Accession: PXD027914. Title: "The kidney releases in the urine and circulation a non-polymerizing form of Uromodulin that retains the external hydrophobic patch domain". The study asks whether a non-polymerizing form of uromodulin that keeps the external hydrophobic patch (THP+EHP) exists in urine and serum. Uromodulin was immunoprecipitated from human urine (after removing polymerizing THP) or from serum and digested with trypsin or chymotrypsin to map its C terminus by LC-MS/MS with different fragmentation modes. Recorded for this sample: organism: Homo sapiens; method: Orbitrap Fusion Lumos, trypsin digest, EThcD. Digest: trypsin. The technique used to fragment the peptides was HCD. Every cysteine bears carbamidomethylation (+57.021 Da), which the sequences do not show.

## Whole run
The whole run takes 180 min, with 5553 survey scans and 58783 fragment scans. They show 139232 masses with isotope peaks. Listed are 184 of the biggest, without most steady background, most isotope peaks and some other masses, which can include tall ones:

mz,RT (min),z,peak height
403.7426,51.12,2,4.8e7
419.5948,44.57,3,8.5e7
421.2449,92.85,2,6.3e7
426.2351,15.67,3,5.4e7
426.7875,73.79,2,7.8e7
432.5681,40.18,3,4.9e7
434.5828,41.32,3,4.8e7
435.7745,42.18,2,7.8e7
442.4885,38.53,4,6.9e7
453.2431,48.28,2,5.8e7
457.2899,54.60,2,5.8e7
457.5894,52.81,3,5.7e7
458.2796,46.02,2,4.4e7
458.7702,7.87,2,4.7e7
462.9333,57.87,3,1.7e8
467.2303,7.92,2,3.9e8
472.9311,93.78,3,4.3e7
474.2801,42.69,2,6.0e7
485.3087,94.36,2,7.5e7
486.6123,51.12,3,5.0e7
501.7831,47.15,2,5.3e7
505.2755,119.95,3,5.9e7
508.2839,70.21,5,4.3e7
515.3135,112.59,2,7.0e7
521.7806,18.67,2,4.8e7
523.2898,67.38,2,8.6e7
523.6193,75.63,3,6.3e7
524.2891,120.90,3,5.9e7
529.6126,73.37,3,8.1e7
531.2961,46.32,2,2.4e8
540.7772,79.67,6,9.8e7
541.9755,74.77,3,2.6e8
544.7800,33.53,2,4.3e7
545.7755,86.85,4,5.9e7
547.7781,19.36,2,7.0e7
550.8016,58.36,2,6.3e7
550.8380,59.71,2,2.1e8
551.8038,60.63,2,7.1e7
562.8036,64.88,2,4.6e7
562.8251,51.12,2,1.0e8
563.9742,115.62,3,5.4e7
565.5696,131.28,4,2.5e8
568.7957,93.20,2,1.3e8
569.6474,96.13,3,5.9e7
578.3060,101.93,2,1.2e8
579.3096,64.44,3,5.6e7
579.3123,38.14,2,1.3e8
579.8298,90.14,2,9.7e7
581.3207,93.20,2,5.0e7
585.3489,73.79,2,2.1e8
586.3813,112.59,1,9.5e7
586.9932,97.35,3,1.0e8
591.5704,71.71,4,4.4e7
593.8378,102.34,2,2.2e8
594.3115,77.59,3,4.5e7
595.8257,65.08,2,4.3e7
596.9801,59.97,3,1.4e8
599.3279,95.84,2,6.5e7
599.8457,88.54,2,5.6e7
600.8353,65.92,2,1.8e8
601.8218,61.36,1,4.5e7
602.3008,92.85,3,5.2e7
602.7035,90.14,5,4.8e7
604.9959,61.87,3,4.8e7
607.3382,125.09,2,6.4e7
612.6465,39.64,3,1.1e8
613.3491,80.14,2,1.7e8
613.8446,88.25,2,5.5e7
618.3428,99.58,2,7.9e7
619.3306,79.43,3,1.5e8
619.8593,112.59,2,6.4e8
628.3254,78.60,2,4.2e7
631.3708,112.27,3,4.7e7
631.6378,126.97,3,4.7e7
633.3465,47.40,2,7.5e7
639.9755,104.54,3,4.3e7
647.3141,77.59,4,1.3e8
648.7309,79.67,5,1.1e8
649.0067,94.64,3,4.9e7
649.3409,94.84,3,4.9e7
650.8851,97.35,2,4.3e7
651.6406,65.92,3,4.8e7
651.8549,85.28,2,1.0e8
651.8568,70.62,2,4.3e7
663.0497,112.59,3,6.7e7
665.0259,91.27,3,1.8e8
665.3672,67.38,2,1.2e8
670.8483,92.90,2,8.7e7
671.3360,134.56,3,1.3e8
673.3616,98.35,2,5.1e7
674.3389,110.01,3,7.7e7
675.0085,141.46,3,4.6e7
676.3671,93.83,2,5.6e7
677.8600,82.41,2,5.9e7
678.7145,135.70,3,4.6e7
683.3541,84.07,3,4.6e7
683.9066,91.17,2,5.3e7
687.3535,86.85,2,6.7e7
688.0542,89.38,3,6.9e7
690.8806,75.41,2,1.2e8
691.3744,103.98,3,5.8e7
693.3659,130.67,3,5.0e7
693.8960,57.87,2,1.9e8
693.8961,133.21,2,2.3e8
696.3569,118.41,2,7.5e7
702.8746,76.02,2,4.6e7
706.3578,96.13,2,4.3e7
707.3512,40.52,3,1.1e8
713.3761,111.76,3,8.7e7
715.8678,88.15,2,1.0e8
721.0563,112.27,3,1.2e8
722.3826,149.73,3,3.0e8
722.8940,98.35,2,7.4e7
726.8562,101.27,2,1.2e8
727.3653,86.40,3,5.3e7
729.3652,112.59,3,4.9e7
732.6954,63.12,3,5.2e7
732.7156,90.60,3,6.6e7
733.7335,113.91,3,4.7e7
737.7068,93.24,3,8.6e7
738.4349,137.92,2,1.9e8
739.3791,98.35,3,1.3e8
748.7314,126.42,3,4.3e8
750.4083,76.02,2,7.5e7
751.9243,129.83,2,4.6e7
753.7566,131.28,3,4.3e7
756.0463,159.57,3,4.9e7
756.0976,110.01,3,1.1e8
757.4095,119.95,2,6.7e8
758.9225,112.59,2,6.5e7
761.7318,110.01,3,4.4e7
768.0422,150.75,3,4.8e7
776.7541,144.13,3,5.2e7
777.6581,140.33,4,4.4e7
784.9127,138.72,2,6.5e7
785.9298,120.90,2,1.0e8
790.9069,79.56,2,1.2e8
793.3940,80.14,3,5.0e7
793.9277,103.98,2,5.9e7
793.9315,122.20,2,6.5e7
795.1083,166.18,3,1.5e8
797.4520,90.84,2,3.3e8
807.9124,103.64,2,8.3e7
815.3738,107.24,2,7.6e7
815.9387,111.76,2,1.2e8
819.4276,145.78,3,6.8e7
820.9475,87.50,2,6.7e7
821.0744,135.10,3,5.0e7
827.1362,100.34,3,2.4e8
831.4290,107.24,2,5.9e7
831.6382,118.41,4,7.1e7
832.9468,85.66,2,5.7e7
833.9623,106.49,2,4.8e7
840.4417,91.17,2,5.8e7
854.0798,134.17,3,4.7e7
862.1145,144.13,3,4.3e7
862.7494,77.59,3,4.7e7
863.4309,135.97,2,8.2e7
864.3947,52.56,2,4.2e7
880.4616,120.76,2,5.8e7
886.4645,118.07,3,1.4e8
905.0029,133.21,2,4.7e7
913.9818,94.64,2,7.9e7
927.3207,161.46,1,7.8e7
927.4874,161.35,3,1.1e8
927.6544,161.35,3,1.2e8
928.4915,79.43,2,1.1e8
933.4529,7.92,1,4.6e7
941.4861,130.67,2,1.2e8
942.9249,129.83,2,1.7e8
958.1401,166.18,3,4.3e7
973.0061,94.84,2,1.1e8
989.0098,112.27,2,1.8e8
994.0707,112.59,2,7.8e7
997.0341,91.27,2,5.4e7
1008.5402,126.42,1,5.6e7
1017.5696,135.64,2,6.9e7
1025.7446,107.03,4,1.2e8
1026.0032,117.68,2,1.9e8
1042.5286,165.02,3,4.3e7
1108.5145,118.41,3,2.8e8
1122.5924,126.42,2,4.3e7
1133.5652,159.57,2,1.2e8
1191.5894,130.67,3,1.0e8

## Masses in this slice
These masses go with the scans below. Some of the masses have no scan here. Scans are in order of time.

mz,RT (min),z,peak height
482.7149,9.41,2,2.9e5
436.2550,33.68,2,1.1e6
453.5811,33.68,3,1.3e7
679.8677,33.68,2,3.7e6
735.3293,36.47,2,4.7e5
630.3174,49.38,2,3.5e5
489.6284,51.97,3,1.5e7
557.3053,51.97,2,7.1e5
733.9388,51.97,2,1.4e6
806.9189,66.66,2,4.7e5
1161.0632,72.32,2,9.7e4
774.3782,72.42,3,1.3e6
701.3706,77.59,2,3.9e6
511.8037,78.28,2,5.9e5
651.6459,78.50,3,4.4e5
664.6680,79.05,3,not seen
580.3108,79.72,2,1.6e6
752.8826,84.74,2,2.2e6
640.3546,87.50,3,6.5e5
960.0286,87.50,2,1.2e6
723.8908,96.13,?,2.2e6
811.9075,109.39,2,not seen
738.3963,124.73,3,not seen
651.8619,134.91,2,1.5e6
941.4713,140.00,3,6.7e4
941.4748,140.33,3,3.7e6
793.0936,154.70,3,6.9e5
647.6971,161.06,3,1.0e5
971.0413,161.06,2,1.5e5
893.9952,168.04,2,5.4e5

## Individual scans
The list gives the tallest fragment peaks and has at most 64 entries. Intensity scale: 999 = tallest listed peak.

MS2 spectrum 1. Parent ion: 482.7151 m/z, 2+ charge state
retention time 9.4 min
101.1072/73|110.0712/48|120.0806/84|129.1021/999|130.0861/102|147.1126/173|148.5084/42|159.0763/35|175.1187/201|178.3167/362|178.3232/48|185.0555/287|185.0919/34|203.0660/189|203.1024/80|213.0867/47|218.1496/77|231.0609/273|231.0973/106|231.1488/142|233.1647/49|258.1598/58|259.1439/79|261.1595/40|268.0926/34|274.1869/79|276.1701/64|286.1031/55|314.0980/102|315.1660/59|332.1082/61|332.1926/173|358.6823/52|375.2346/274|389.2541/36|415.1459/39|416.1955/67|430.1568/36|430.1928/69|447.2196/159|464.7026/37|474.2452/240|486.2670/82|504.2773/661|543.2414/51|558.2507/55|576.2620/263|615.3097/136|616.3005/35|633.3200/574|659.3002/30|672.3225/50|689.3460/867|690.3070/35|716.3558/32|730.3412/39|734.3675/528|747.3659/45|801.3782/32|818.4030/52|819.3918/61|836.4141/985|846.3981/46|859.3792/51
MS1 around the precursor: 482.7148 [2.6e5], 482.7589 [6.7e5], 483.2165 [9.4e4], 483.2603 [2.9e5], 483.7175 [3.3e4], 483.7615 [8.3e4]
Proposed peptide: DDTEETVR
Conf.: 0.99
Alternatives: none close
Peak identities:
y(1)+: 175.12
a(2)+: 203.07
b(2)+: 231.06
y(2)+: 274.19
b(3)-H2O+: 314.10
b(3)+: 332.11
y(6)-H2O++: 358.68
y(3)+: 375.23
y(7)-H2O++: 416.20
y(4)-H2O+: 486.27
y(4)+: 504.28
y(5)-H2O+: 615.31
y(5)+: 633.32
y(6)-H2O+: 716.36
y(6)+: 734.37
Likely interfering peptide: KFLEDNAK [z=2] - y(1)+ 147.11, y(2)+ 218.15, b(2)+ 276.17, y(3)+ 332.19, b(3)+ 389.25, y(4)+ 447.22, y(5)+ 576.26, y(6)+ 689.35, b(6)+ 747.37, b(7)+ 818.40, y(7)+ 836.41

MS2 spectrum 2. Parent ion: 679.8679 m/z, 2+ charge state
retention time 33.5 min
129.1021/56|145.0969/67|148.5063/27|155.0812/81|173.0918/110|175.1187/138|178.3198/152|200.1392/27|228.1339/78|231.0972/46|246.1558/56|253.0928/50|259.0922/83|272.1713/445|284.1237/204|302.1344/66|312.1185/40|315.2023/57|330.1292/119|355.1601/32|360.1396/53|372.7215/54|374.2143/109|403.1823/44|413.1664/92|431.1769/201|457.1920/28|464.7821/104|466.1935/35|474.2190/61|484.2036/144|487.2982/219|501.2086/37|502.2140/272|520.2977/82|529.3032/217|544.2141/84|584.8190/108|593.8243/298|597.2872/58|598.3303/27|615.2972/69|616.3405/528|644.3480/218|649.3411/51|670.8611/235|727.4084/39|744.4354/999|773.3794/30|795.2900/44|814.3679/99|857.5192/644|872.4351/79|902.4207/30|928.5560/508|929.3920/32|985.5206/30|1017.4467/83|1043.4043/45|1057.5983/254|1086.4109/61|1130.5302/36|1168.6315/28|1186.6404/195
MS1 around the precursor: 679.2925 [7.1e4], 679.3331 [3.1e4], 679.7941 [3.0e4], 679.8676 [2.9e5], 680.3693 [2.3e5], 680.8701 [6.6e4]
Proposed peptide: ATEEAIKELQAR
Conf.: 0.99
Alternatives: none close
Peak identities:
a(2)+: 145.10
b(2)-H2O+: 155.08
b(2)+: 173.09
y(1)+: 175.12
TE internal: 231.10
y(2)+: 246.16
EE internal: 259.09
b(3)-H2O+: 284.12
b(3)+: 302.13
EEA-H2O internal: 312.12
EEA internal: 330.13
TEE internal: 360.14
y(6)++: 372.72
y(3)+: 374.21
a(4)+: 403.18
b(4)-H2O+: 413.17
b(4)+: 431.18
y(8)++: 464.78
a(5)+: 474.22
b(5)-H2O+: 484.20
y(4)+: 487.30
b(5)+: 502.21
y(9)-H2O++: 520.30
y(9)++: 529.30
y(10)-H2O++: 584.82
y(10)++: 593.82
b(6)-H2O+: 597.29
y(5)-H2O+: 598.33
b(6)+: 615.30
y(5)+: 616.34
y(11)++: 644.35
p-H2O++: 670.86
y(6)-NH3+: 727.41
y(6)+: 744.44
y(7)+: 857.52
b(8)+: 872.44
y(8)+: 928.56
b(9)+: 985.52
y(9)+: 1057.60
y(10)-H2O+: 1168.63
y(10)+: 1186.64

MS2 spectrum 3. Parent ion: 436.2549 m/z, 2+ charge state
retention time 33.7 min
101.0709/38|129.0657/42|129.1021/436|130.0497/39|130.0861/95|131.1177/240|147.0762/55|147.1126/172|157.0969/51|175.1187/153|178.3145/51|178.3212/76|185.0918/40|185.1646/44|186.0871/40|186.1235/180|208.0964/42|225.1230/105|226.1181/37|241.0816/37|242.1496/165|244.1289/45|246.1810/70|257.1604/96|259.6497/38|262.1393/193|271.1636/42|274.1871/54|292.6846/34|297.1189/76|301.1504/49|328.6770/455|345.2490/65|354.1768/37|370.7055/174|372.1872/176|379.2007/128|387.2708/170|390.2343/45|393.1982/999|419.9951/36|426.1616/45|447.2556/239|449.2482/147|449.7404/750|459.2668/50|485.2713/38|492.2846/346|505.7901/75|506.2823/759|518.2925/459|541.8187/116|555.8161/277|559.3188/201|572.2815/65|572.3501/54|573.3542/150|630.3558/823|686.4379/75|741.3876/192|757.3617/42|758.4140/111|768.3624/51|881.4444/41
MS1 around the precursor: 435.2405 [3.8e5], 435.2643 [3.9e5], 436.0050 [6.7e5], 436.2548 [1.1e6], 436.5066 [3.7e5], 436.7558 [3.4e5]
Proposed peptide: LQAGDIVR
Conf.: 0.95
Alternatives: none close
Peak identities:
imm. Q: 101.07
y(1)+: 175.12
b(2)-NH3+: 225.12
b(2)+: 242.15
y(2)-NH3+: 257.16
y(2)+: 274.19
y(7)-H2O++: 370.71
y(3)+: 387.27
y(4)-NH3+: 485.27
y(5)+: 559.32
y(6)+: 630.36
y(7)-NH3+: 741.39
y(7)+: 758.41

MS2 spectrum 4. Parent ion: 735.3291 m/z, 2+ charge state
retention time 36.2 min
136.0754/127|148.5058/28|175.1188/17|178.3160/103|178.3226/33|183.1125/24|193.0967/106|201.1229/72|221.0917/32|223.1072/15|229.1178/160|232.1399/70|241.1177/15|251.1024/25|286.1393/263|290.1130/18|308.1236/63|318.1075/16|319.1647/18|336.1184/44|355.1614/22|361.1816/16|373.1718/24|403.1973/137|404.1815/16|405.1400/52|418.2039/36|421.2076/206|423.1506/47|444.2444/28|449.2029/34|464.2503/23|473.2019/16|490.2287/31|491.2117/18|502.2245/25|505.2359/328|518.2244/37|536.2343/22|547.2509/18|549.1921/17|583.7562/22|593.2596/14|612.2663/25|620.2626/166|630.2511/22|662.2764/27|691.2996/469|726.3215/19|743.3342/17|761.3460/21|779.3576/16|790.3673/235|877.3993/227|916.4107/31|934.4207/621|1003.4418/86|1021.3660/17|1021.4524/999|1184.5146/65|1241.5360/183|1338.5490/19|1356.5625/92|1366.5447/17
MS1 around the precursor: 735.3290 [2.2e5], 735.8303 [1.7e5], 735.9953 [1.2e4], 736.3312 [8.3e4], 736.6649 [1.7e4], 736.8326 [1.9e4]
Proposed peptide: LDGYSGSVADSGEGR
Conf.: 0.99
Alternatives: none close
Peak identities:
imm. Y: 136.08
y(1)+: 175.12
GY-CO internal: 193.10
a(2)+: 201.12
GY internal: 221.09
YS-CO internal: 223.11
b(2)+: 229.12
y(2)+: 232.14
YS internal: 251.10
b(3)+: 286.14
GYS-H2O internal: 290.11
GYS internal: 308.12
DGY internal: 336.12
y(3)+: 361.18
SVAD internal: 373.17
y(4)+: 418.20
a(4)+: 421.21
DGYS internal: 423.15
b(4)+: 449.20
y(11)-H2O++: 502.22
y(5)+: 505.24
b(5)-H2O+: 518.22
b(5)+: 536.23
y(12)-H2O++: 583.76
b(6)+: 593.26
y(13)-H2O++: 612.27
y(6)+: 620.26
b(7)-H2O+: 662.28
y(7)+: 691.30
p-H2O++: 726.32
b(8)-H2O+: 761.35
b(8)+: 779.36
y(8)+: 790.37
y(9)+: 877.40
y(10)-H2O+: 916.41
y(10)+: 934.42
y(11)-H2O+: 1003.44
y(11)+: 1021.45
y(12)+: 1184.51
y(13)+: 1241.54
y(14)-H2O+: 1338.55
y(14)+: 1356.56

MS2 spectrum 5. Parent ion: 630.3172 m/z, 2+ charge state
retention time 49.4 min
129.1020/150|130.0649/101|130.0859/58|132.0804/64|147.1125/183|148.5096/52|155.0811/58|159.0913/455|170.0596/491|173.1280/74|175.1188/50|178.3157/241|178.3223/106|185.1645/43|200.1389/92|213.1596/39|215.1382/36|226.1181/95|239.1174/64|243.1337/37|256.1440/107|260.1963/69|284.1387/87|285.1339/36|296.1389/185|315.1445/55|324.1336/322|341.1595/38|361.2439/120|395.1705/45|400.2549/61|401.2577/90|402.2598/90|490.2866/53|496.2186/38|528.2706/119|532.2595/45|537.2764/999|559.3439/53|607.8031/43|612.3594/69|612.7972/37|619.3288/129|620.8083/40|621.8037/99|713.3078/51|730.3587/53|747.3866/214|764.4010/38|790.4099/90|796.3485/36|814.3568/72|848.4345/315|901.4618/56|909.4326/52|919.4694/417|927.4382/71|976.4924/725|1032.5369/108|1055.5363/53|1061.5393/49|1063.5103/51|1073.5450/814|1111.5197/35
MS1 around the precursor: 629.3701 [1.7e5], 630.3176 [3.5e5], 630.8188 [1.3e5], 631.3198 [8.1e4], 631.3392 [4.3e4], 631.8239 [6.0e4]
Proposed peptide: WPGATQEETLK
Conf.: 0.99
Alternatives: none close
Peak identities:
y(1)-H2O+: 129.10
y(1)-NH3+: 130.09
y(1)+: 147.11
PG internal: 155.08
imm. W: 159.09
TL internal: 215.14
PGA internal: 226.12
a(2)+: 256.14
y(2)+: 260.20
b(2)+: 284.14
b(3)+: 341.16
y(3)+: 361.24
y(4)+: 490.29
y(10)-H2O++: 528.27
y(10)++: 537.28
y(5)+: 619.33
p-NH3++: 621.80
y(6)-NH3+: 730.36
y(6)+: 747.39
y(7)+: 848.43
y(8)-H2O+: 901.46
y(8)+: 919.47
y(9)+: 976.49
y(10)-H2O+: 1055.54
y(10)+: 1073.55

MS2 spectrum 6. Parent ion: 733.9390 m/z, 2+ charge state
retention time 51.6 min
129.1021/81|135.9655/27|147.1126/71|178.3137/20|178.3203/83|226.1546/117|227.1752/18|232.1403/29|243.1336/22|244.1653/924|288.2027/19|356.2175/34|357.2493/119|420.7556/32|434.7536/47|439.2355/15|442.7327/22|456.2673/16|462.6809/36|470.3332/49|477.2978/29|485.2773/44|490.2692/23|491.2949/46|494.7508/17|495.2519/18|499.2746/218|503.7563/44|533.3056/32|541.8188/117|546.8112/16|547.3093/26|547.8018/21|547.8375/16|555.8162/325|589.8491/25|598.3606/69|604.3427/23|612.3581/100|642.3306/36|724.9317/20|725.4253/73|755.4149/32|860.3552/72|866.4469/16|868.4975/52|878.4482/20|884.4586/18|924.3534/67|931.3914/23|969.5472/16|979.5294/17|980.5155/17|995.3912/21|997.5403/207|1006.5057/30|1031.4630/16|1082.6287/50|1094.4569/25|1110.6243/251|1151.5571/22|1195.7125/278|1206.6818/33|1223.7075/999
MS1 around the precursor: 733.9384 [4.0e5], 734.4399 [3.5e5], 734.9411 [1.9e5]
Proposed peptide: RGNKGELLEILPK
Conf.: 0.99
Alternatives: none close
Peak identities:
y(1)-H2O+: 129.10
y(1)+: 147.11
y(2)-H2O+: 226.15
LL internal: 227.18
EL internal: 243.13
y(2)+: 244.17
ELL internal: 356.22
y(3)+: 357.25
b(8)++: 434.75
b(4)+: 456.27
y(4)+: 470.33
b(9)-H2O++: 490.27
b(9)++: 499.27
b(10)-H2O++: 546.81
b(10)++: 555.82
b(11)++: 612.36
b(6)+: 642.33
p-H2O++: 724.93
p-NH3++: 725.43
b(7)+: 755.41
b(8)+: 868.50
a(9)+: 969.55
b(9)-H2O+: 979.53
b(9)-NH3+: 980.52
b(9)+: 997.54
a(10)+: 1082.63
b(10)+: 1110.62
a(11)+: 1195.71
b(11)-NH3+: 1206.68
b(11)+: 1223.71

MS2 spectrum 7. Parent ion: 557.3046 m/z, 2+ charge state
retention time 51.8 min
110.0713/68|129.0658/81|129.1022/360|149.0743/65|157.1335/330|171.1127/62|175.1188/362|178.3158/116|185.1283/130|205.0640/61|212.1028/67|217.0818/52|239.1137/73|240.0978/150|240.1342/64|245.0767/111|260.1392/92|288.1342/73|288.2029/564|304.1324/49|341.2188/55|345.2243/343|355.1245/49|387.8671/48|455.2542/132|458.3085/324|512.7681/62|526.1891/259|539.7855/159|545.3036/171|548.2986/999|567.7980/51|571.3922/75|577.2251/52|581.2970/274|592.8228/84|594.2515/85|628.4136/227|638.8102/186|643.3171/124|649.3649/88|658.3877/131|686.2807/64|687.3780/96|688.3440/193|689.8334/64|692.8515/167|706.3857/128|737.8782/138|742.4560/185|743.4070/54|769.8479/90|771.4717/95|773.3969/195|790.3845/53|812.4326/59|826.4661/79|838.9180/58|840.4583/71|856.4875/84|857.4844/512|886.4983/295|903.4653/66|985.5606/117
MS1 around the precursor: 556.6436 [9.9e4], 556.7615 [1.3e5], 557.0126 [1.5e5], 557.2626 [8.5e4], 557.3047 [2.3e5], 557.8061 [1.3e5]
Proposed peptide: QQDNGLLGIR
Conf.: 0.99
Alternatives: none close
Peak identities:
GL internal: 171.11
y(1)+: 175.12
b(2)-H2O+: 239.11
b(2)-NH3+: 240.10
y(2)+: 288.20
GLLG internal: 341.22
y(3)+: 345.22
b(3)-NH3+: 355.12
y(4)+: 458.31
b(5)-NH3+: 526.19
p-H2O++: 548.30
y(5)+: 571.39
y(6)+: 628.41
y(7)+: 742.46
y(8)-NH3+: 840.46
y(8)+: 857.48

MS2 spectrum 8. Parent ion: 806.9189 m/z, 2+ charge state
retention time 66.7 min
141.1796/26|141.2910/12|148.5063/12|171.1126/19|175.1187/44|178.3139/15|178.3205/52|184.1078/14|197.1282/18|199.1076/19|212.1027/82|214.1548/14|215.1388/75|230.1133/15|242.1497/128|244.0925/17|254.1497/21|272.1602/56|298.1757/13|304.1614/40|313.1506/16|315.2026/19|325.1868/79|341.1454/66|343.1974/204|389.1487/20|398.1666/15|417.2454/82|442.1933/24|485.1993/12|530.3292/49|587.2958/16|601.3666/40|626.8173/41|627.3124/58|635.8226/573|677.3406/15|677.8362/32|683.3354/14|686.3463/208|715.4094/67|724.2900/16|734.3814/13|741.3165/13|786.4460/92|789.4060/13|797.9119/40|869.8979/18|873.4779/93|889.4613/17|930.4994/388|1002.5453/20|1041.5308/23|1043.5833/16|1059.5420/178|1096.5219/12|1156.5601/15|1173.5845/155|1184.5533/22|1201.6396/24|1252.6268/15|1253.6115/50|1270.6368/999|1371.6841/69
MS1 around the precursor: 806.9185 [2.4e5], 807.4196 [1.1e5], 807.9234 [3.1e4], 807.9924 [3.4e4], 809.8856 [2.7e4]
Proposed peptide: AGITPNEGSANAILER
Conf.: 0.99
Alternatives: none close
Peak identities:
GI internal: 171.11
y(1)+: 175.12
PN-CO internal: 184.11
IT-H2O internal: 197.13
TP internal: 199.11
PN internal: 212.10
a(3)+: 214.15
IT internal: 215.14
b(3)+: 242.15
NE internal: 244.09
GIT-H2O internal: 254.15
GIT internal: 272.16
y(2)+: 304.16
TPN internal: 313.15
a(4)+: 315.20
b(4)-H2O+: 325.19
PNE internal: 341.15
b(4)+: 343.20
PNEG internal: 398.17
y(3)+: 417.25
TPNE internal: 442.19
PNEGS internal: 485.20
y(4)+: 530.33
y(11)++: 587.30
y(5)+: 601.37
y(12)-H2O++: 626.82
y(12)-NH3++: 627.31
y(12)++: 635.82
y(13)-H2O++: 677.34
y(13)-NH3++: 677.84
b(7)+: 683.34
y(13)++: 686.35
y(6)+: 715.41
y(14)-NH3++: 734.38
y(7)+: 786.45
p-H2O++: 797.91
y(8)+: 873.48
y(9)+: 930.50
y(10)-H2O+: 1041.53
y(10)+: 1059.54
y(11)-NH3+: 1156.56
y(11)+: 1173.58
y(12)-H2O+: 1252.63
y(12)-NH3+: 1253.61
y(12)+: 1270.64
y(13)+: 1371.68

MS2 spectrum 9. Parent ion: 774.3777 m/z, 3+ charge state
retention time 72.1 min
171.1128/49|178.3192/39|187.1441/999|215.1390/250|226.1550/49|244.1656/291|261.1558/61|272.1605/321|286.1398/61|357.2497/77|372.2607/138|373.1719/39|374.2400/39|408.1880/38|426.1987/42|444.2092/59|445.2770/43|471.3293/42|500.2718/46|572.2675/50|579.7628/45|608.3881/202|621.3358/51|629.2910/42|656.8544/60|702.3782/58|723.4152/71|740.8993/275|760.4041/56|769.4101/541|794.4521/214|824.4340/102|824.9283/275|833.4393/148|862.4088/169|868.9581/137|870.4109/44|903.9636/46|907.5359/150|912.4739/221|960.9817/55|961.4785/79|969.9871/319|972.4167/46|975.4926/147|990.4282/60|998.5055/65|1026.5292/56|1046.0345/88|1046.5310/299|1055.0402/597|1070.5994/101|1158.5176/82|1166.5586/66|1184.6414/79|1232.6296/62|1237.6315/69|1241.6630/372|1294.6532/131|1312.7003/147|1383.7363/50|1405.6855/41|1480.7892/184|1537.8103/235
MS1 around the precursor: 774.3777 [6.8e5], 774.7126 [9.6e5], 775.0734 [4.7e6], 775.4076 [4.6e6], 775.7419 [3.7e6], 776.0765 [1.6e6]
Proposed peptide: GGNGKPNYDSVSVALCEQALNK
Conf.: 0.90
Alternatives: none close
Peak identities:
y(2)+: 261.16
y(3)+: 374.24
y(4)+: 445.28
b(12)-H2O++: 579.76
b(13)-H2O++: 629.29
y(6)+: 702.38
y(7)+: 862.41
b(10)-H2O+: 972.42
y(8)+: 975.49
b(10)+: 990.43
y(9)+: 1046.53
b(12)-H2O+: 1158.52
y(11)+: 1232.63
Likely interfering peptide: TIGLDSAQGPAAGNYIADHVKPK [z=3] - b(2)+ 215.14, y(2)+ 244.17, b(3)+ 272.16, y(3)+ 372.26, y(4)+ 471.33, b(5)+ 500.27, y(5)+ 608.39, y(6)+ 723.42, y(7)+ 794.45, y(8)+ 907.54, y(9)+ 1070.60, y(10)+ 1184.64, y(11)+ 1241.66, y(12)+ 1312.70, y(13)+ 1383.74, y(14)+ 1480.79, y(15)+ 1537.81

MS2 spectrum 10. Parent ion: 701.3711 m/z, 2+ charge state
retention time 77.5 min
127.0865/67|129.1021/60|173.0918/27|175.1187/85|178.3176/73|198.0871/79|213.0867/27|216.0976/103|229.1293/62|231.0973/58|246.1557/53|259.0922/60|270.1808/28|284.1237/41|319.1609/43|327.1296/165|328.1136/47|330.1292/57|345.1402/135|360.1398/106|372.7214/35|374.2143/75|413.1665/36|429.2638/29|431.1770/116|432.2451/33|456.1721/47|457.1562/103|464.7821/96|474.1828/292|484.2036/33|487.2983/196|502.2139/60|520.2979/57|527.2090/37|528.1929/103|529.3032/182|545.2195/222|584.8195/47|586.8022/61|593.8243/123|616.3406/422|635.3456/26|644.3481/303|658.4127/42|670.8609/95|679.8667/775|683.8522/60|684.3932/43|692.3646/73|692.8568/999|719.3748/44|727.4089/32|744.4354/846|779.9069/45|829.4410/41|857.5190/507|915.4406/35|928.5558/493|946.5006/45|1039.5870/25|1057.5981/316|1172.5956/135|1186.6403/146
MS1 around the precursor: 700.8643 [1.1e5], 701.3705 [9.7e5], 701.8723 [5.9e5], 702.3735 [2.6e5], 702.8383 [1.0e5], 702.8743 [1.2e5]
Relative to scan 2, this peptide measures about 43.01 Da heavier. Shared peaks include that scan's y(7)+, y(8)+, y(8)++, y(9)+, y(9)++, y(10)+, y(10)++ and y(11)++. Moved by the same mass: that scan's b(2)+ to 216.10, b(3)+ to 345.14, b(4)+ to 474.18, b(5)+ to 545.22, b(8)+ to 915.44.
Proposed peptide: (carb)-ATEEAIKELQAR
Conf.: 0.70
Alternatives: none close
Peak identities:
y(1)+: 175.12
b(2)-H2O+: 198.09
TE-H2O internal: 213.09
b(2)+: 216.10
y(2)-NH3+: 229.13
TE internal: 231.10
y(2)+: 246.16
EE internal: 259.09
b(3)-H2O+: 327.13
EEA internal: 330.13
b(3)+: 345.14
TEE internal: 360.14
y(6)++: 372.72
y(3)+: 374.21
y(7)++: 429.26
TEEA internal: 431.18
b(4)-H2O+: 456.17
y(8)++: 464.78
b(4)+: 474.18
y(4)+: 487.30
y(9)-H2O++: 520.30
b(5)-H2O+: 527.21
y(9)++: 529.30
b(5)+: 545.22
y(10)-H2O++: 584.82
y(10)++: 593.82
y(5)+: 616.34
y(11)-H2O++: 635.35
y(11)++: 644.35
p-H2O++: 692.36
p-NH3++: 692.86
y(6)-NH3+: 727.41
y(6)+: 744.44
y(7)+: 857.52
b(8)+: 915.44
y(8)+: 928.56
y(9)-H2O+: 1039.59
y(9)+: 1057.60
y(10)+: 1186.64

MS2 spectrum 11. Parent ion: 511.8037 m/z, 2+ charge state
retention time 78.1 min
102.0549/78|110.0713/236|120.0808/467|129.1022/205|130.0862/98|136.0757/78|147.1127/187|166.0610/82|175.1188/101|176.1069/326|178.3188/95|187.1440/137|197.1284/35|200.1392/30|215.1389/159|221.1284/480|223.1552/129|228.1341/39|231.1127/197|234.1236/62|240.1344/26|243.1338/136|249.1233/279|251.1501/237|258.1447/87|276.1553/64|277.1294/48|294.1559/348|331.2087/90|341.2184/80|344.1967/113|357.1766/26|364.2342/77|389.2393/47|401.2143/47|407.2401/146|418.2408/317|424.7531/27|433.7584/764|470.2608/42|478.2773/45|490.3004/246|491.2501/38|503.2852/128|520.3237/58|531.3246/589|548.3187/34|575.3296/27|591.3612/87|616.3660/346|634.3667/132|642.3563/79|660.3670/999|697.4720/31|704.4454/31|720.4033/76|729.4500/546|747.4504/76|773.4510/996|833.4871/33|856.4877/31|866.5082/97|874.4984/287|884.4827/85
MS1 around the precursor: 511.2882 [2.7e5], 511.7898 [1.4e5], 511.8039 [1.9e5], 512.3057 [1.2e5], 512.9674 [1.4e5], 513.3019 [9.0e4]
Proposed peptide: (carb)-IHIINLEK
Conf.: 0.85
Alternatives: none close
Peak identities:
imm. E: 102.05
imm. H: 110.07
a(1)+: 129.10
y(1)-NH3+: 130.09
y(1)+: 147.11
y(2)-H2O+: 258.14
y(2)+: 276.16
b(2)+: 294.16
IIN internal: 341.22
NLE internal: 357.18
HII internal: 364.23
y(3)+: 389.24
b(3)+: 407.24
y(7)-H2O++: 424.75
y(7)++: 433.76
INLE internal: 470.26
HIIN internal: 478.28
y(4)+: 503.29
b(4)+: 520.32
y(5)+: 616.37
b(5)+: 634.37
y(6)+: 729.45
b(6)+: 747.45
y(7)+: 866.51

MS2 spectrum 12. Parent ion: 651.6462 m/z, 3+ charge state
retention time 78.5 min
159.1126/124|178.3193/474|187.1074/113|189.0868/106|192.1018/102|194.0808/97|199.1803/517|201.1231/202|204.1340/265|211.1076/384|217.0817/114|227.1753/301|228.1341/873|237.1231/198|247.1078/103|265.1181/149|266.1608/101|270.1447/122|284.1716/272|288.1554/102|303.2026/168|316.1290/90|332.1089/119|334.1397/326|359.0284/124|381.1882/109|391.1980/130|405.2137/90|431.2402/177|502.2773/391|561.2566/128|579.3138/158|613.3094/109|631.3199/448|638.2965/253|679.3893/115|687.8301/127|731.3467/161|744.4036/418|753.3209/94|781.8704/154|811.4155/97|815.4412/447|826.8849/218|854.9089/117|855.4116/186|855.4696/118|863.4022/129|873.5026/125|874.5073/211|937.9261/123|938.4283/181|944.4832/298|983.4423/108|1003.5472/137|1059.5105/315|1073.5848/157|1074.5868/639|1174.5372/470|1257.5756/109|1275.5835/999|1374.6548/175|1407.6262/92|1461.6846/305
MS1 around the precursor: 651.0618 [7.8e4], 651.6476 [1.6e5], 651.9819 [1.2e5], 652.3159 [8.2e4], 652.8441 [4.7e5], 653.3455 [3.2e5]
Proposed peptide: VQYTSVTDDEALEAFHK
Conf.: 0.99
Alternatives: none close
Peak identities:
SV-CO internal: 159.11
SV internal: 187.11
TS internal: 189.09
VT internal: 201.12
b(2)-NH3+: 211.11
TD internal: 217.08
b(2)+: 228.13
YT-CO internal: 237.12
YT-H2O internal: 247.11
YT internal: 265.12
y(2)-H2O+: 266.16
TSV-H2O internal: 270.14
y(2)+: 284.17
TSV internal: 288.16
TDD internal: 332.11
b(3)+: 391.20
y(3)+: 431.24
y(4)+: 502.28
y(5)-H2O+: 613.31
y(5)+: 631.32
y(11)++: 638.30
y(12)++: 687.83
y(13)++: 731.35
y(6)+: 744.40
y(14)++: 781.87
y(7)+: 815.44
y(15)++: 863.40
y(8)+: 944.48
y(9)+: 1059.51
y(10)+: 1174.54
y(11)-H2O+: 1257.58
y(11)+: 1275.58
y(12)+: 1374.65
y(13)+: 1461.68

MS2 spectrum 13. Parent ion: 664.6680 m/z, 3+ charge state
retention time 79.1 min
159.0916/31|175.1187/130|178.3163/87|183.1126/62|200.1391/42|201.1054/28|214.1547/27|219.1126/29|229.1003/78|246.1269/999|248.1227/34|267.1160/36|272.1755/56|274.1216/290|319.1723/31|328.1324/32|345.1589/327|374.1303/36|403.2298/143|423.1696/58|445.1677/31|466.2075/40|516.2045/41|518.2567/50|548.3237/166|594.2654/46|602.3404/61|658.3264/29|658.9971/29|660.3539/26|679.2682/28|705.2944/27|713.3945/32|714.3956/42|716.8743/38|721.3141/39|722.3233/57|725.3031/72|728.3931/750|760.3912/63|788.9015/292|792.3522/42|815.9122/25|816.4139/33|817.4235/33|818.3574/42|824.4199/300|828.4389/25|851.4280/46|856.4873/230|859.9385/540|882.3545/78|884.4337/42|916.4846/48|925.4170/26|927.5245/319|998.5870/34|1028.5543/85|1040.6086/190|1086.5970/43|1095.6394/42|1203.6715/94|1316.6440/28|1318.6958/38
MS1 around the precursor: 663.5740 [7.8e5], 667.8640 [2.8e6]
Proposed peptide: CLAAGSNDYLAKPIDLDR
Conf.: 0.99
Alternatives: none close
Peak identities:
y(1)+: 175.12
AK internal: 200.14
a(2)+: 246.13
b(2)+: 274.12
b(3)+: 345.16
GSND internal: 374.13
y(3)+: 403.23
y(4)+: 518.26
y(10)++: 602.34
p-NH3+++: 659.00
y(12)++: 716.87
y(6)+: 728.39
y(13)++: 760.39
y(14)++: 788.90
y(15)-NH3++: 815.91
y(15)-NH3++ iso1: 816.41
y(15)++: 824.42
y(16)-NH3++: 851.43
y(7)+: 856.49
y(16)++: 859.94
y(17)++: 916.48
y(8)+: 927.52
y(9)+: 1040.61
y(10)+: 1203.67
y(11)+: 1318.70

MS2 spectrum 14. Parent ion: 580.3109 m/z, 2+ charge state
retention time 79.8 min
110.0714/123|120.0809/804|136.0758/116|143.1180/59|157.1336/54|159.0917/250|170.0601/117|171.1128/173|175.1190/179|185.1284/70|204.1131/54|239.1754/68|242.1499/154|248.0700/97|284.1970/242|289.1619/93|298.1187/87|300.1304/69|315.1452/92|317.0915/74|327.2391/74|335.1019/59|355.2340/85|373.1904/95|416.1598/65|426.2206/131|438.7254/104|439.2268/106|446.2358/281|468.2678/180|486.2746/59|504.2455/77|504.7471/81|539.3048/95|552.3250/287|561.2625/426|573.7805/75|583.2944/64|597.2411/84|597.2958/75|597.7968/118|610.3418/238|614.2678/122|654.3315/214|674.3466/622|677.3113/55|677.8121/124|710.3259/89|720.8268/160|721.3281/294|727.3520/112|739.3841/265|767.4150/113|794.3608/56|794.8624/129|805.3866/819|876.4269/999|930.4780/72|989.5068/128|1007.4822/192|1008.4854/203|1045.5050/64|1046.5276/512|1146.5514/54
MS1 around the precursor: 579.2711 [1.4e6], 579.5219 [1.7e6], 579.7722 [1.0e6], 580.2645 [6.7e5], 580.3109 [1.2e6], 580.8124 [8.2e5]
Proposed peptide: IGLAMIDAAER
Conf.: 0.99
Alternatives: none close
Peak identities:
a(2)+: 143.12
LA-CO internal: 157.13
b(2)+: 171.11
y(1)+: 175.12
LA internal: 185.13
GLA internal: 242.15
b(3)+: 284.20
a(4)+: 327.24
b(4)+: 355.23
GLAM internal: 373.19
y(4)+: 446.24
b(5)-H2O+: 468.27
b(5)+: 486.27
y(5)+: 561.26
y(6)+: 674.35
b(8)-H2O+: 767.42
y(7)+: 805.39
y(8)+: 876.43
y(9)+: 989.51
y(10)+: 1046.53

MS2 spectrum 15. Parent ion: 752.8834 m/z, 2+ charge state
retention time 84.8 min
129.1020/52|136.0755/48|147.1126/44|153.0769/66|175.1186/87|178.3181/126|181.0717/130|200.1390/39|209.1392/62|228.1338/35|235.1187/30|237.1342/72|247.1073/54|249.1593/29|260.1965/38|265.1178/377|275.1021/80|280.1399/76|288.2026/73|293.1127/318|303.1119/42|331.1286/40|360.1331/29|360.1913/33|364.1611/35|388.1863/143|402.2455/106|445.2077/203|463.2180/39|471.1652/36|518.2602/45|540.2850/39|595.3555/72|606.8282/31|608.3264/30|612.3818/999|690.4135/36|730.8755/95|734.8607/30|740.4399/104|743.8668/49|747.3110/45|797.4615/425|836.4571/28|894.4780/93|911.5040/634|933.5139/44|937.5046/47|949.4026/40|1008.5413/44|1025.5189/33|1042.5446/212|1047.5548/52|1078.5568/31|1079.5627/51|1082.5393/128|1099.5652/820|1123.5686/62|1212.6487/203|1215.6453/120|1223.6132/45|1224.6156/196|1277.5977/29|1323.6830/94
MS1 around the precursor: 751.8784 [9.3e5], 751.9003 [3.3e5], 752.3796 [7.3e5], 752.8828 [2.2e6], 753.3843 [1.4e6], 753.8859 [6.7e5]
Proposed peptide: EYLGMNGQPLNLR
Conf.: 0.99
Alternatives: none close
Peak identities:
imm. Y: 136.08
y(1)+: 175.12
LN-CO internal: 200.14
LN internal: 228.13
a(2)+: 265.12
b(2)-H2O+: 275.10
y(2)+: 288.20
b(2)+: 293.11
GMN internal: 303.11
GMNG internal: 360.13
b(3)-H2O+: 388.19
y(3)+: 402.25
b(4)-H2O+: 445.21
b(4)+: 463.22
y(5)-NH3+: 595.36
y(11)++: 606.83
y(5)+: 612.38
y(6)+: 740.44
b(7)-H2O+: 747.31
y(7)+: 797.46
y(8)-NH3+: 894.48
y(8)+: 911.50
y(9)-NH3+: 1025.52
y(9)+: 1042.54
y(10)-NH3+: 1082.54
y(10)+: 1099.57
y(11)+: 1212.65

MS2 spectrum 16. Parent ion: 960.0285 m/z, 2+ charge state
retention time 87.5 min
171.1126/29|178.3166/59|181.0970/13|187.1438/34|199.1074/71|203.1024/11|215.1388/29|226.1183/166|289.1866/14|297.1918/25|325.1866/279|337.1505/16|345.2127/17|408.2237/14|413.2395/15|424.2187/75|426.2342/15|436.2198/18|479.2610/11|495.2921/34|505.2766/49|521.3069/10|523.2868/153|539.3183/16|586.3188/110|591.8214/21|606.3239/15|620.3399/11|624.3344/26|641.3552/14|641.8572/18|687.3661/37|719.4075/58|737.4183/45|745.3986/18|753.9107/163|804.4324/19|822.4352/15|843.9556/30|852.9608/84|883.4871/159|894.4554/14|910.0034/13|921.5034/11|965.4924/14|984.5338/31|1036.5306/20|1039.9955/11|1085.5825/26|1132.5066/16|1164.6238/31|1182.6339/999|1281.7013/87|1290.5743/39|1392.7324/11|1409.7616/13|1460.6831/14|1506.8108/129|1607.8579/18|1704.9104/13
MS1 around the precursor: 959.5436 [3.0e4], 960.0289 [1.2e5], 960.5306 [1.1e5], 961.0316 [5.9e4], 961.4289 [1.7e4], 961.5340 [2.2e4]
Proposed peptide: TLPTPQVPTTPVTPAEAAK
Conf.: 0.99
Alternatives: none close
Peak identities:
PT-CO internal: 171.11
PT-H2O internal: 181.10
a(2)+: 187.14
PT internal: 199.11
TT internal: 203.10
b(2)+: 215.14
PQ internal: 226.12
y(3)+: 289.19
PQV internal: 325.19
b(4)+: 413.24
PTPQ internal: 424.22
TPQV internal: 426.23
PTPQV internal: 523.29
y(6)+: 586.32
y(12)++: 591.82
b(6)-H2O+: 620.34
PQVPTT internal: 624.33
y(13)++: 641.36
y(13)++ iso1: 641.86
y(7)+: 687.37
b(7)-H2O+: 719.41
b(7)+: 737.42
y(15)-NH3++: 745.40
y(15)++: 753.91
y(16)++: 804.43
y(17)-H2O++: 843.96
y(17)++: 852.96
y(9)+: 883.49
y(10)+: 984.53
y(11)+: 1085.58
y(12)-H2O+: 1164.62
y(12)+: 1182.63
y(13)+: 1281.70
y(14)-NH3+: 1392.73
y(14)+: 1409.76
y(15)+: 1506.81
y(16)+: 1607.86
y(17)+: 1704.91

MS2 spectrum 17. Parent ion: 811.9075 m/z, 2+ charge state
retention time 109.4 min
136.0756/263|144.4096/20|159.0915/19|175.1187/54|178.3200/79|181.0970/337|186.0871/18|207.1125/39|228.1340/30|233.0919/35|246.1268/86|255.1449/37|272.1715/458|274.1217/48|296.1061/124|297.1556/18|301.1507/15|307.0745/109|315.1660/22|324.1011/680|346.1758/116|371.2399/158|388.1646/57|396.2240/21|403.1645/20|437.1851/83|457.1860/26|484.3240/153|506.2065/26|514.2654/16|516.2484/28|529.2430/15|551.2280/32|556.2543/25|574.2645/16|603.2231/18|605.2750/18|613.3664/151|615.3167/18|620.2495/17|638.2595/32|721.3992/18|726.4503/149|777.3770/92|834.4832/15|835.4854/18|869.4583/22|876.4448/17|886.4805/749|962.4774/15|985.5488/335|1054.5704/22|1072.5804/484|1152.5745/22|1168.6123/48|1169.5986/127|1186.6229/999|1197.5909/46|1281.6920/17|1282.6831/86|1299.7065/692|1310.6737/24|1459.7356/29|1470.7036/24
Proposed peptide: YCINSVCLELVPR
Conf.: 0.99
Alternatives: none close
Peak identities:
imm. Y: 136.08
y(1)+: 175.12
IN internal: 228.13
CI-CO internal: 246.13
y(2)-NH3+: 255.14
y(2)+: 272.17
CI internal: 274.12
a(2)+: 296.11
INS-H2O internal: 297.16
NSV internal: 301.15
INS internal: 315.17
b(2)+: 324.10
y(3)+: 371.24
CIN internal: 388.16
CLE internal: 403.16
b(3)+: 437.19
y(4)+: 484.32
CLEL internal: 516.25
b(4)+: 551.23
y(5)+: 613.37
b(5)-H2O+: 620.25
b(5)+: 638.26
y(6)+: 726.45
y(7)-NH3+: 869.46
y(7)+: 886.48
y(8)+: 985.55
y(9)-H2O+: 1054.57
y(9)+: 1072.58
y(10)-H2O+: 1168.61
y(10)-NH3+: 1169.60
y(10)+: 1186.62
y(11)-H2O+: 1281.69
y(11)-NH3+: 1282.68
y(11)+: 1299.71
y(12)+: 1459.74

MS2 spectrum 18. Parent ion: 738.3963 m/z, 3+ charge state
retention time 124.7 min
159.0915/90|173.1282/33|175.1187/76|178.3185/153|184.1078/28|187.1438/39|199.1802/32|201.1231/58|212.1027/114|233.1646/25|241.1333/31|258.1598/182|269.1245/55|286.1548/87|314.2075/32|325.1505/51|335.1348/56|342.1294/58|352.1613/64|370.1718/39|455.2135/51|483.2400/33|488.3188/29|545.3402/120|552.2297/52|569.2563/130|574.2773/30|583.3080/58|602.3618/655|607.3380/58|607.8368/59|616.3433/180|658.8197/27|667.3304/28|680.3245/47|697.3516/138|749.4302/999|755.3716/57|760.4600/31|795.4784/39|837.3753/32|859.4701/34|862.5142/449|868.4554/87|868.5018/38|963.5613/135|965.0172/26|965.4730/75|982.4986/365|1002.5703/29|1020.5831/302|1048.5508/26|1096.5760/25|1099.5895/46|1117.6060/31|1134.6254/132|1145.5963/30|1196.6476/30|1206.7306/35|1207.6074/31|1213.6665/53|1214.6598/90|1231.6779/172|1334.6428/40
Proposed peptide: WVKPEDLNPNGTLFGGSLLR
Conf.: 0.99
Alternatives: none close
Peak identities:
imm. W: 159.09
SL-CO internal: 173.13
y(1)+: 175.12
NP-CO internal: 184.11
SL internal: 201.12
NP internal: 212.10
a(2)+: 258.16
PNG internal: 269.12
b(2)+: 286.15
SLL internal: 314.21
PED internal: 342.13
PNGT internal: 370.17
PEDL internal: 455.21
b(8)-NH3++: 483.24
y(4)+: 488.32
y(5)+: 545.34
PEDLN internal: 569.26
y(6)+: 602.36
y(12)-H2O++: 607.34
y(12)-H2O++ iso1: 607.84
y(12)++: 616.34
b(12)-H2O++: 667.33
y(7)+: 749.43
b(6)+: 755.37
y(8)+: 862.51
b(7)+: 868.46
y(9)+: 963.56
b(8)-NH3+: 965.47
b(8)+: 982.50
y(10)-H2O+: 1002.57
y(10)+: 1020.58
y(11)-NH3+: 1117.61
y(11)+: 1134.63
y(12)-H2O+: 1213.67
y(12)-NH3+: 1214.66
y(12)+: 1231.68
b(12)-NH3+: 1334.64

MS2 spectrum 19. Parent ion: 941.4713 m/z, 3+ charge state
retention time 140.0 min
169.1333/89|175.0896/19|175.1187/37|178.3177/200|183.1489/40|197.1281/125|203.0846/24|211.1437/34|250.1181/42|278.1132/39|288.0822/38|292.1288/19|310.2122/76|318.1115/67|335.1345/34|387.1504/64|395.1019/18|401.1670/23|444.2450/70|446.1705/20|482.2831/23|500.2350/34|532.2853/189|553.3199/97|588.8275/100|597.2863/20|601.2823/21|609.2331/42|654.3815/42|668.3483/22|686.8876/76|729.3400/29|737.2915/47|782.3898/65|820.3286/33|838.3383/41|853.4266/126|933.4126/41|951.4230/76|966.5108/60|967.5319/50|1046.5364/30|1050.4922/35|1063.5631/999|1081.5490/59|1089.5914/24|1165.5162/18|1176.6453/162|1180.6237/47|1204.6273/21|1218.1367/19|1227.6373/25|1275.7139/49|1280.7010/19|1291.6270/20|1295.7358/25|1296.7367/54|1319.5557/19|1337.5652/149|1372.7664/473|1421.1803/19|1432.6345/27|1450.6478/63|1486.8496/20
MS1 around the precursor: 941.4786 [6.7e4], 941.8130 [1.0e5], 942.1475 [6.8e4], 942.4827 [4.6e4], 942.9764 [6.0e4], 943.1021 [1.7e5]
Proposed peptide: MADAGYQTIVDGDIPVLPLANDAGHLR
Conf.: 0.90
Alternatives: none close
Peak identities:
PV-CO internal: 169.13
a(2)+: 175.09
y(1)+: 175.12
IP-CO internal: 183.15
PV internal: 197.13
b(2)+: 203.08
IP internal: 211.14
DGD internal: 288.08
YQ internal: 292.13
IPV internal: 310.21
b(3)+: 318.11
VDGD internal: 387.15
DGDI internal: 401.17
b(5)+: 446.17
y(4)+: 482.28
y(10)++: 532.29
y(5)+: 553.32
y(11)++: 588.83
b(6)+: 609.23
y(6)+: 668.35
y(13)++: 686.89
b(7)+: 737.29
y(7)+: 782.39
b(8)-H2O+: 820.33
b(8)+: 838.34
y(8)+: 853.43
b(9)-H2O+: 933.41
b(9)+: 951.42
y(9)+: 966.51
y(10)-NH3+: 1046.54
b(10)+: 1050.49
y(10)+: 1063.56
b(11)+: 1165.52
y(11)+: 1176.65
y(22)-NH3++: 1180.62
y(12)+: 1275.71
b(13)-H2O+: 1319.56
b(13)+: 1337.57
y(13)+: 1372.77
b(14)-H2O+: 1432.63
b(14)+: 1450.65

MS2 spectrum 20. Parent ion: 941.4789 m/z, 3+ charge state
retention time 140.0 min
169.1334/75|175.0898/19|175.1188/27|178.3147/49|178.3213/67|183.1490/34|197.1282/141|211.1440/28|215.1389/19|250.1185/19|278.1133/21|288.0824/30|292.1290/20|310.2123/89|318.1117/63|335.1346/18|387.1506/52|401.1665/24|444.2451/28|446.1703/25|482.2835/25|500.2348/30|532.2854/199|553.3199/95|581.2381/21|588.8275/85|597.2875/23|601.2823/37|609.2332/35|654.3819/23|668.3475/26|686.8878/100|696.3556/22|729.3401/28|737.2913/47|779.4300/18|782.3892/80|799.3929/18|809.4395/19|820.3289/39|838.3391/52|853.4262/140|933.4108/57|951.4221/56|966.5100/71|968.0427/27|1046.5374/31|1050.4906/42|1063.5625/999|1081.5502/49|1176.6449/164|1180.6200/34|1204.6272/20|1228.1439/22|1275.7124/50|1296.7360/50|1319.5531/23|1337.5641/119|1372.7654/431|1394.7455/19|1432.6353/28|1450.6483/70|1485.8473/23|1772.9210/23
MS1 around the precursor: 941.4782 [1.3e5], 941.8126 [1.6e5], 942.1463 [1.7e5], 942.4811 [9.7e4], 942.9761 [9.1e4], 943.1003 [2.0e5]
Same precursor as scan 19 and at about the same time. Shared peaks include scan 19's y(9)+, y(10)+, y(10)++, y(11)+, y(11)++, y(12)+, y(13)+ and y(13)++.
Proposed peptide: MADAGYQTIVDGDIPVLPLANDAGHLR
Conf.: 0.99
Alternatives: none close
Peak identities:
PV-CO internal: 169.13
a(2)+: 175.09
y(1)+: 175.12
IP-CO internal: 183.15
PV internal: 197.13
IP internal: 211.14
TI internal: 215.14
DGD internal: 288.08
YQ internal: 292.13
IPV internal: 310.21
b(3)+: 318.11
VDGD internal: 387.15
DGDI internal: 401.17
b(5)+: 446.17
y(4)+: 482.28
y(10)++: 532.29
y(5)+: 553.32
a(6)+: 581.24
y(11)++: 588.83
b(6)+: 609.23
y(6)+: 668.35
y(13)++: 686.89
b(7)+: 737.29
y(7)+: 782.39
b(8)-H2O+: 820.33
b(8)+: 838.34
y(8)+: 853.43
b(9)-H2O+: 933.41
b(9)+: 951.42
y(9)+: 966.51
y(10)-NH3+: 1046.54
b(10)+: 1050.49
y(10)+: 1063.56
y(11)+: 1176.64
y(22)-NH3++: 1180.62
y(12)+: 1275.71
b(13)-H2O+: 1319.55
b(13)+: 1337.56
y(13)+: 1372.77
b(14)-H2O+: 1432.64
b(14)+: 1450.65
y(14)+: 1485.85
y(17)+: 1772.92

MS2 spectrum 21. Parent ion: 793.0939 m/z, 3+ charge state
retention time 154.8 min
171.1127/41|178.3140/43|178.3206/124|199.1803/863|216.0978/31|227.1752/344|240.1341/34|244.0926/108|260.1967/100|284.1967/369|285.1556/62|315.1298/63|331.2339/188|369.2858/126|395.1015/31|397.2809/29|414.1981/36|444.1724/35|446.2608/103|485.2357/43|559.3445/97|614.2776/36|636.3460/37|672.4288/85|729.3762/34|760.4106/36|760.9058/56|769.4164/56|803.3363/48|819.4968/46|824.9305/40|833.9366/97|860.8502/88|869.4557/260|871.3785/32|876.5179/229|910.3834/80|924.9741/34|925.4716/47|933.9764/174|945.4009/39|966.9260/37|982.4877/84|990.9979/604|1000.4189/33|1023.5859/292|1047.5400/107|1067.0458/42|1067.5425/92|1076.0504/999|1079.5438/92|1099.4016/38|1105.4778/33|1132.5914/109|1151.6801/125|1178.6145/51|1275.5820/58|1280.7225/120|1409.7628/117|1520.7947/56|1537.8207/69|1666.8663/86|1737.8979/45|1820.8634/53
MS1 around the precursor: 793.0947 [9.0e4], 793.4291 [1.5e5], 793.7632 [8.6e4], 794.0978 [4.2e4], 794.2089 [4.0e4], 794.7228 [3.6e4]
Proposed peptide: LLGINEAEQEEKFGFLLDALK
Conf.: 0.99
Alternatives: none close
Peak identities:
LG internal: 171.11
a(2)+: 199.18
NE-CO internal: 216.10
b(2)+: 227.18
NE internal: 244.09
y(2)+: 260.20
b(3)+: 284.20
GIN internal: 285.16
NEA internal: 315.13
y(3)+: 331.23
a(4)+: 369.29
b(4)+: 397.28
GINE internal: 414.20
NEAE internal: 444.17
y(4)+: 446.26
y(5)+: 559.34
y(6)+: 672.43
y(13)-H2O++: 760.41
y(13)-NH3++: 760.91
y(13)++: 769.42
y(7)+: 819.50
y(14)-H2O++: 824.93
y(14)++: 833.94
y(15)++: 869.46
y(8)+: 876.52
y(16)-H2O++: 924.97
y(16)-NH3++: 925.47
y(16)++: 933.98
y(17)-NH3++: 982.49
y(17)++: 991.00
y(9)+: 1023.59
y(18)++: 1047.54
y(19)-H2O++: 1067.05
y(19)-NH3++: 1067.54
y(19)++: 1076.05
b(10)-H2O+: 1079.54
y(20)++: 1132.59
y(10)+: 1151.68
y(11)+: 1280.72
y(12)+: 1409.76
y(13)-NH3+: 1520.79
y(13)+: 1537.82
y(14)+: 1666.87
y(15)+: 1737.90

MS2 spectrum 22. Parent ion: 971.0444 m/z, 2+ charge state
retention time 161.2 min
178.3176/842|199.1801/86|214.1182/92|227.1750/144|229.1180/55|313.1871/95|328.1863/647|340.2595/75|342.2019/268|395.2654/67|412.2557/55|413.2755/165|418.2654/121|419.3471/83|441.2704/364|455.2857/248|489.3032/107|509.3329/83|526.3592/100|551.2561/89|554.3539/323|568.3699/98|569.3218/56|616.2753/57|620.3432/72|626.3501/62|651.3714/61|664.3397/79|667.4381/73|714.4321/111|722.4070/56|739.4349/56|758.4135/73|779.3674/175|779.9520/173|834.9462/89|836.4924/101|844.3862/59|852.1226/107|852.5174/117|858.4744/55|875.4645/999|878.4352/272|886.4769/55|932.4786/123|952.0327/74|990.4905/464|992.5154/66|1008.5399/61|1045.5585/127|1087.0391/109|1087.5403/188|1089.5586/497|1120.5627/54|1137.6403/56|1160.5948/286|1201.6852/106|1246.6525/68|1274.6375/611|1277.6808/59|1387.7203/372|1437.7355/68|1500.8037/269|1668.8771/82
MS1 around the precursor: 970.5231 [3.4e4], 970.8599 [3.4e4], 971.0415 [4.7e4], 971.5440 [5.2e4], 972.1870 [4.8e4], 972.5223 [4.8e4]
Proposed peptide: VDLILINAVDPSAMASAIK
Conf.: 0.99
Alternatives: none close
Peak identities:
LI-CO internal: 199.18
LI internal: 227.18
DL internal: 229.12
b(3)+: 328.19
LIL internal: 340.26
DLI internal: 342.20
LINA internal: 412.26
a(4)+: 413.28
y(4)+: 418.27
b(4)+: 441.27
DLIL internal: 455.29
y(5)+: 489.30
a(5)+: 526.36
b(5)+: 554.35
y(6)+: 620.34
b(6)+: 667.44
b(8)+: 852.52
y(9)+: 875.46
y(10)+: 990.49
y(11)+: 1089.56
y(12)+: 1160.59
y(13)+: 1274.64
y(14)+: 1387.72
y(15)+: 1500.80

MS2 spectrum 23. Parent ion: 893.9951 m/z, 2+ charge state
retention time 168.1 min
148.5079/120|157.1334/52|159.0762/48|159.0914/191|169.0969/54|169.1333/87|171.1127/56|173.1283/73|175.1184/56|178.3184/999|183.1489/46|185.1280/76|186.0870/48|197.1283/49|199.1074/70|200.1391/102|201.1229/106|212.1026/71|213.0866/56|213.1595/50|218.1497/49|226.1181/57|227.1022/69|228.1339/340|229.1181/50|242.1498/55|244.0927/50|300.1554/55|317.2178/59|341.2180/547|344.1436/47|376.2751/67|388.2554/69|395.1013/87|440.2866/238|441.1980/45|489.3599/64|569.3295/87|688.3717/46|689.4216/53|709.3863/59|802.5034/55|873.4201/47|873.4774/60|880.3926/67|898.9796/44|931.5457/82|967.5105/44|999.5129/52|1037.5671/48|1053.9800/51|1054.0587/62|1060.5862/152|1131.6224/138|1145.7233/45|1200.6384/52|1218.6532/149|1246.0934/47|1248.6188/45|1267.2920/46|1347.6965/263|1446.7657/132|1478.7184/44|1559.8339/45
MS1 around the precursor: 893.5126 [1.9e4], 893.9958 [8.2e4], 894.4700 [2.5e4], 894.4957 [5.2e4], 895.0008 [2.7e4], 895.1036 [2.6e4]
Proposed peptide: (carb)-AILVESAEELTSLAVAK
Conf.: 0.85
Alternatives: none close
Peak identities:
LA-CO internal: 157.13
SA internal: 159.08
AV internal: 171.11
LA internal: 185.13
a(2)+: 200.14
y(2)-NH3+: 201.12
LV internal: 213.16
y(2)+: 218.15
b(2)+: 228.13
VE internal: 229.12
AVA internal: 242.15
y(3)+: 317.22
b(3)+: 341.22
y(4)+: 388.26
b(4)+: 440.29
b(5)+: 569.33
y(7)+: 689.42
b(7)-H2O+: 709.39
y(8)+: 802.50
y(9)+: 931.55
y(10)+: 1060.59
y(11)+: 1131.62
y(12)-H2O+: 1200.64
y(12)+: 1218.65
y(13)+: 1347.70
y(14)+: 1446.77

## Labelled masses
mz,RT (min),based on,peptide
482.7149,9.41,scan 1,DDTEETVR
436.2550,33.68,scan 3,LQAGDIVR
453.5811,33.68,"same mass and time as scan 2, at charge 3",ATEEAIKELQAR
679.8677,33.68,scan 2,ATEEAIKELQAR
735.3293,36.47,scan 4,LDGYSGSVADSGEGR
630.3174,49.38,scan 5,WPGATQEETLK
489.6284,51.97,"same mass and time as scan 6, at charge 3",RGNKGELLEILPK
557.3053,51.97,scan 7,QQDNGLLGIR
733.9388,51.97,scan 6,RGNKGELLEILPK
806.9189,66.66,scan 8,AGITPNEGSANAILER
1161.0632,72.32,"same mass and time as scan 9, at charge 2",GGNGKPNYDSVSVALCEQALNK
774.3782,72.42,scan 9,GGNGKPNYDSVSVALCEQALNK
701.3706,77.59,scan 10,(carb)-ATEEAIKELQAR (uncertain)
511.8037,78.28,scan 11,(carb)-IHIINLEK
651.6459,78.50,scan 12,VQYTSVTDDEALEAFHK
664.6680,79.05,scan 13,CLAAGSNDYLAKPIDLDR
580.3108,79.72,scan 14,IGLAMIDAAER
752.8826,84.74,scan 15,EYLGMNGQPLNLR
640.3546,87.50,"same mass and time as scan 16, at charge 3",TLPTPQVPTTPVTPAEAAK
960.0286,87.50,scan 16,TLPTPQVPTTPVTPAEAAK
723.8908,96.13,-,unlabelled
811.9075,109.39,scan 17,YCINSVCLELVPR
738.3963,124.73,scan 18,WVKPEDLNPNGTLFGGSLLR
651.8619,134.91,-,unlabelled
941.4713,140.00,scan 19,MADAGYQTIVDGDIPVLPLANDAGHLR
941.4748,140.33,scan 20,MADAGYQTIVDGDIPVLPLANDAGHLR
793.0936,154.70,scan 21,LLGINEAEQEEKFGFLLDALK
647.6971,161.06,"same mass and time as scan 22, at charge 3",VDLILINAVDPSAMASAIK
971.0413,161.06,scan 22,VDLILINAVDPSAMASAIK
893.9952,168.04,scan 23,(carb)-AILVESAEELTSLAVAK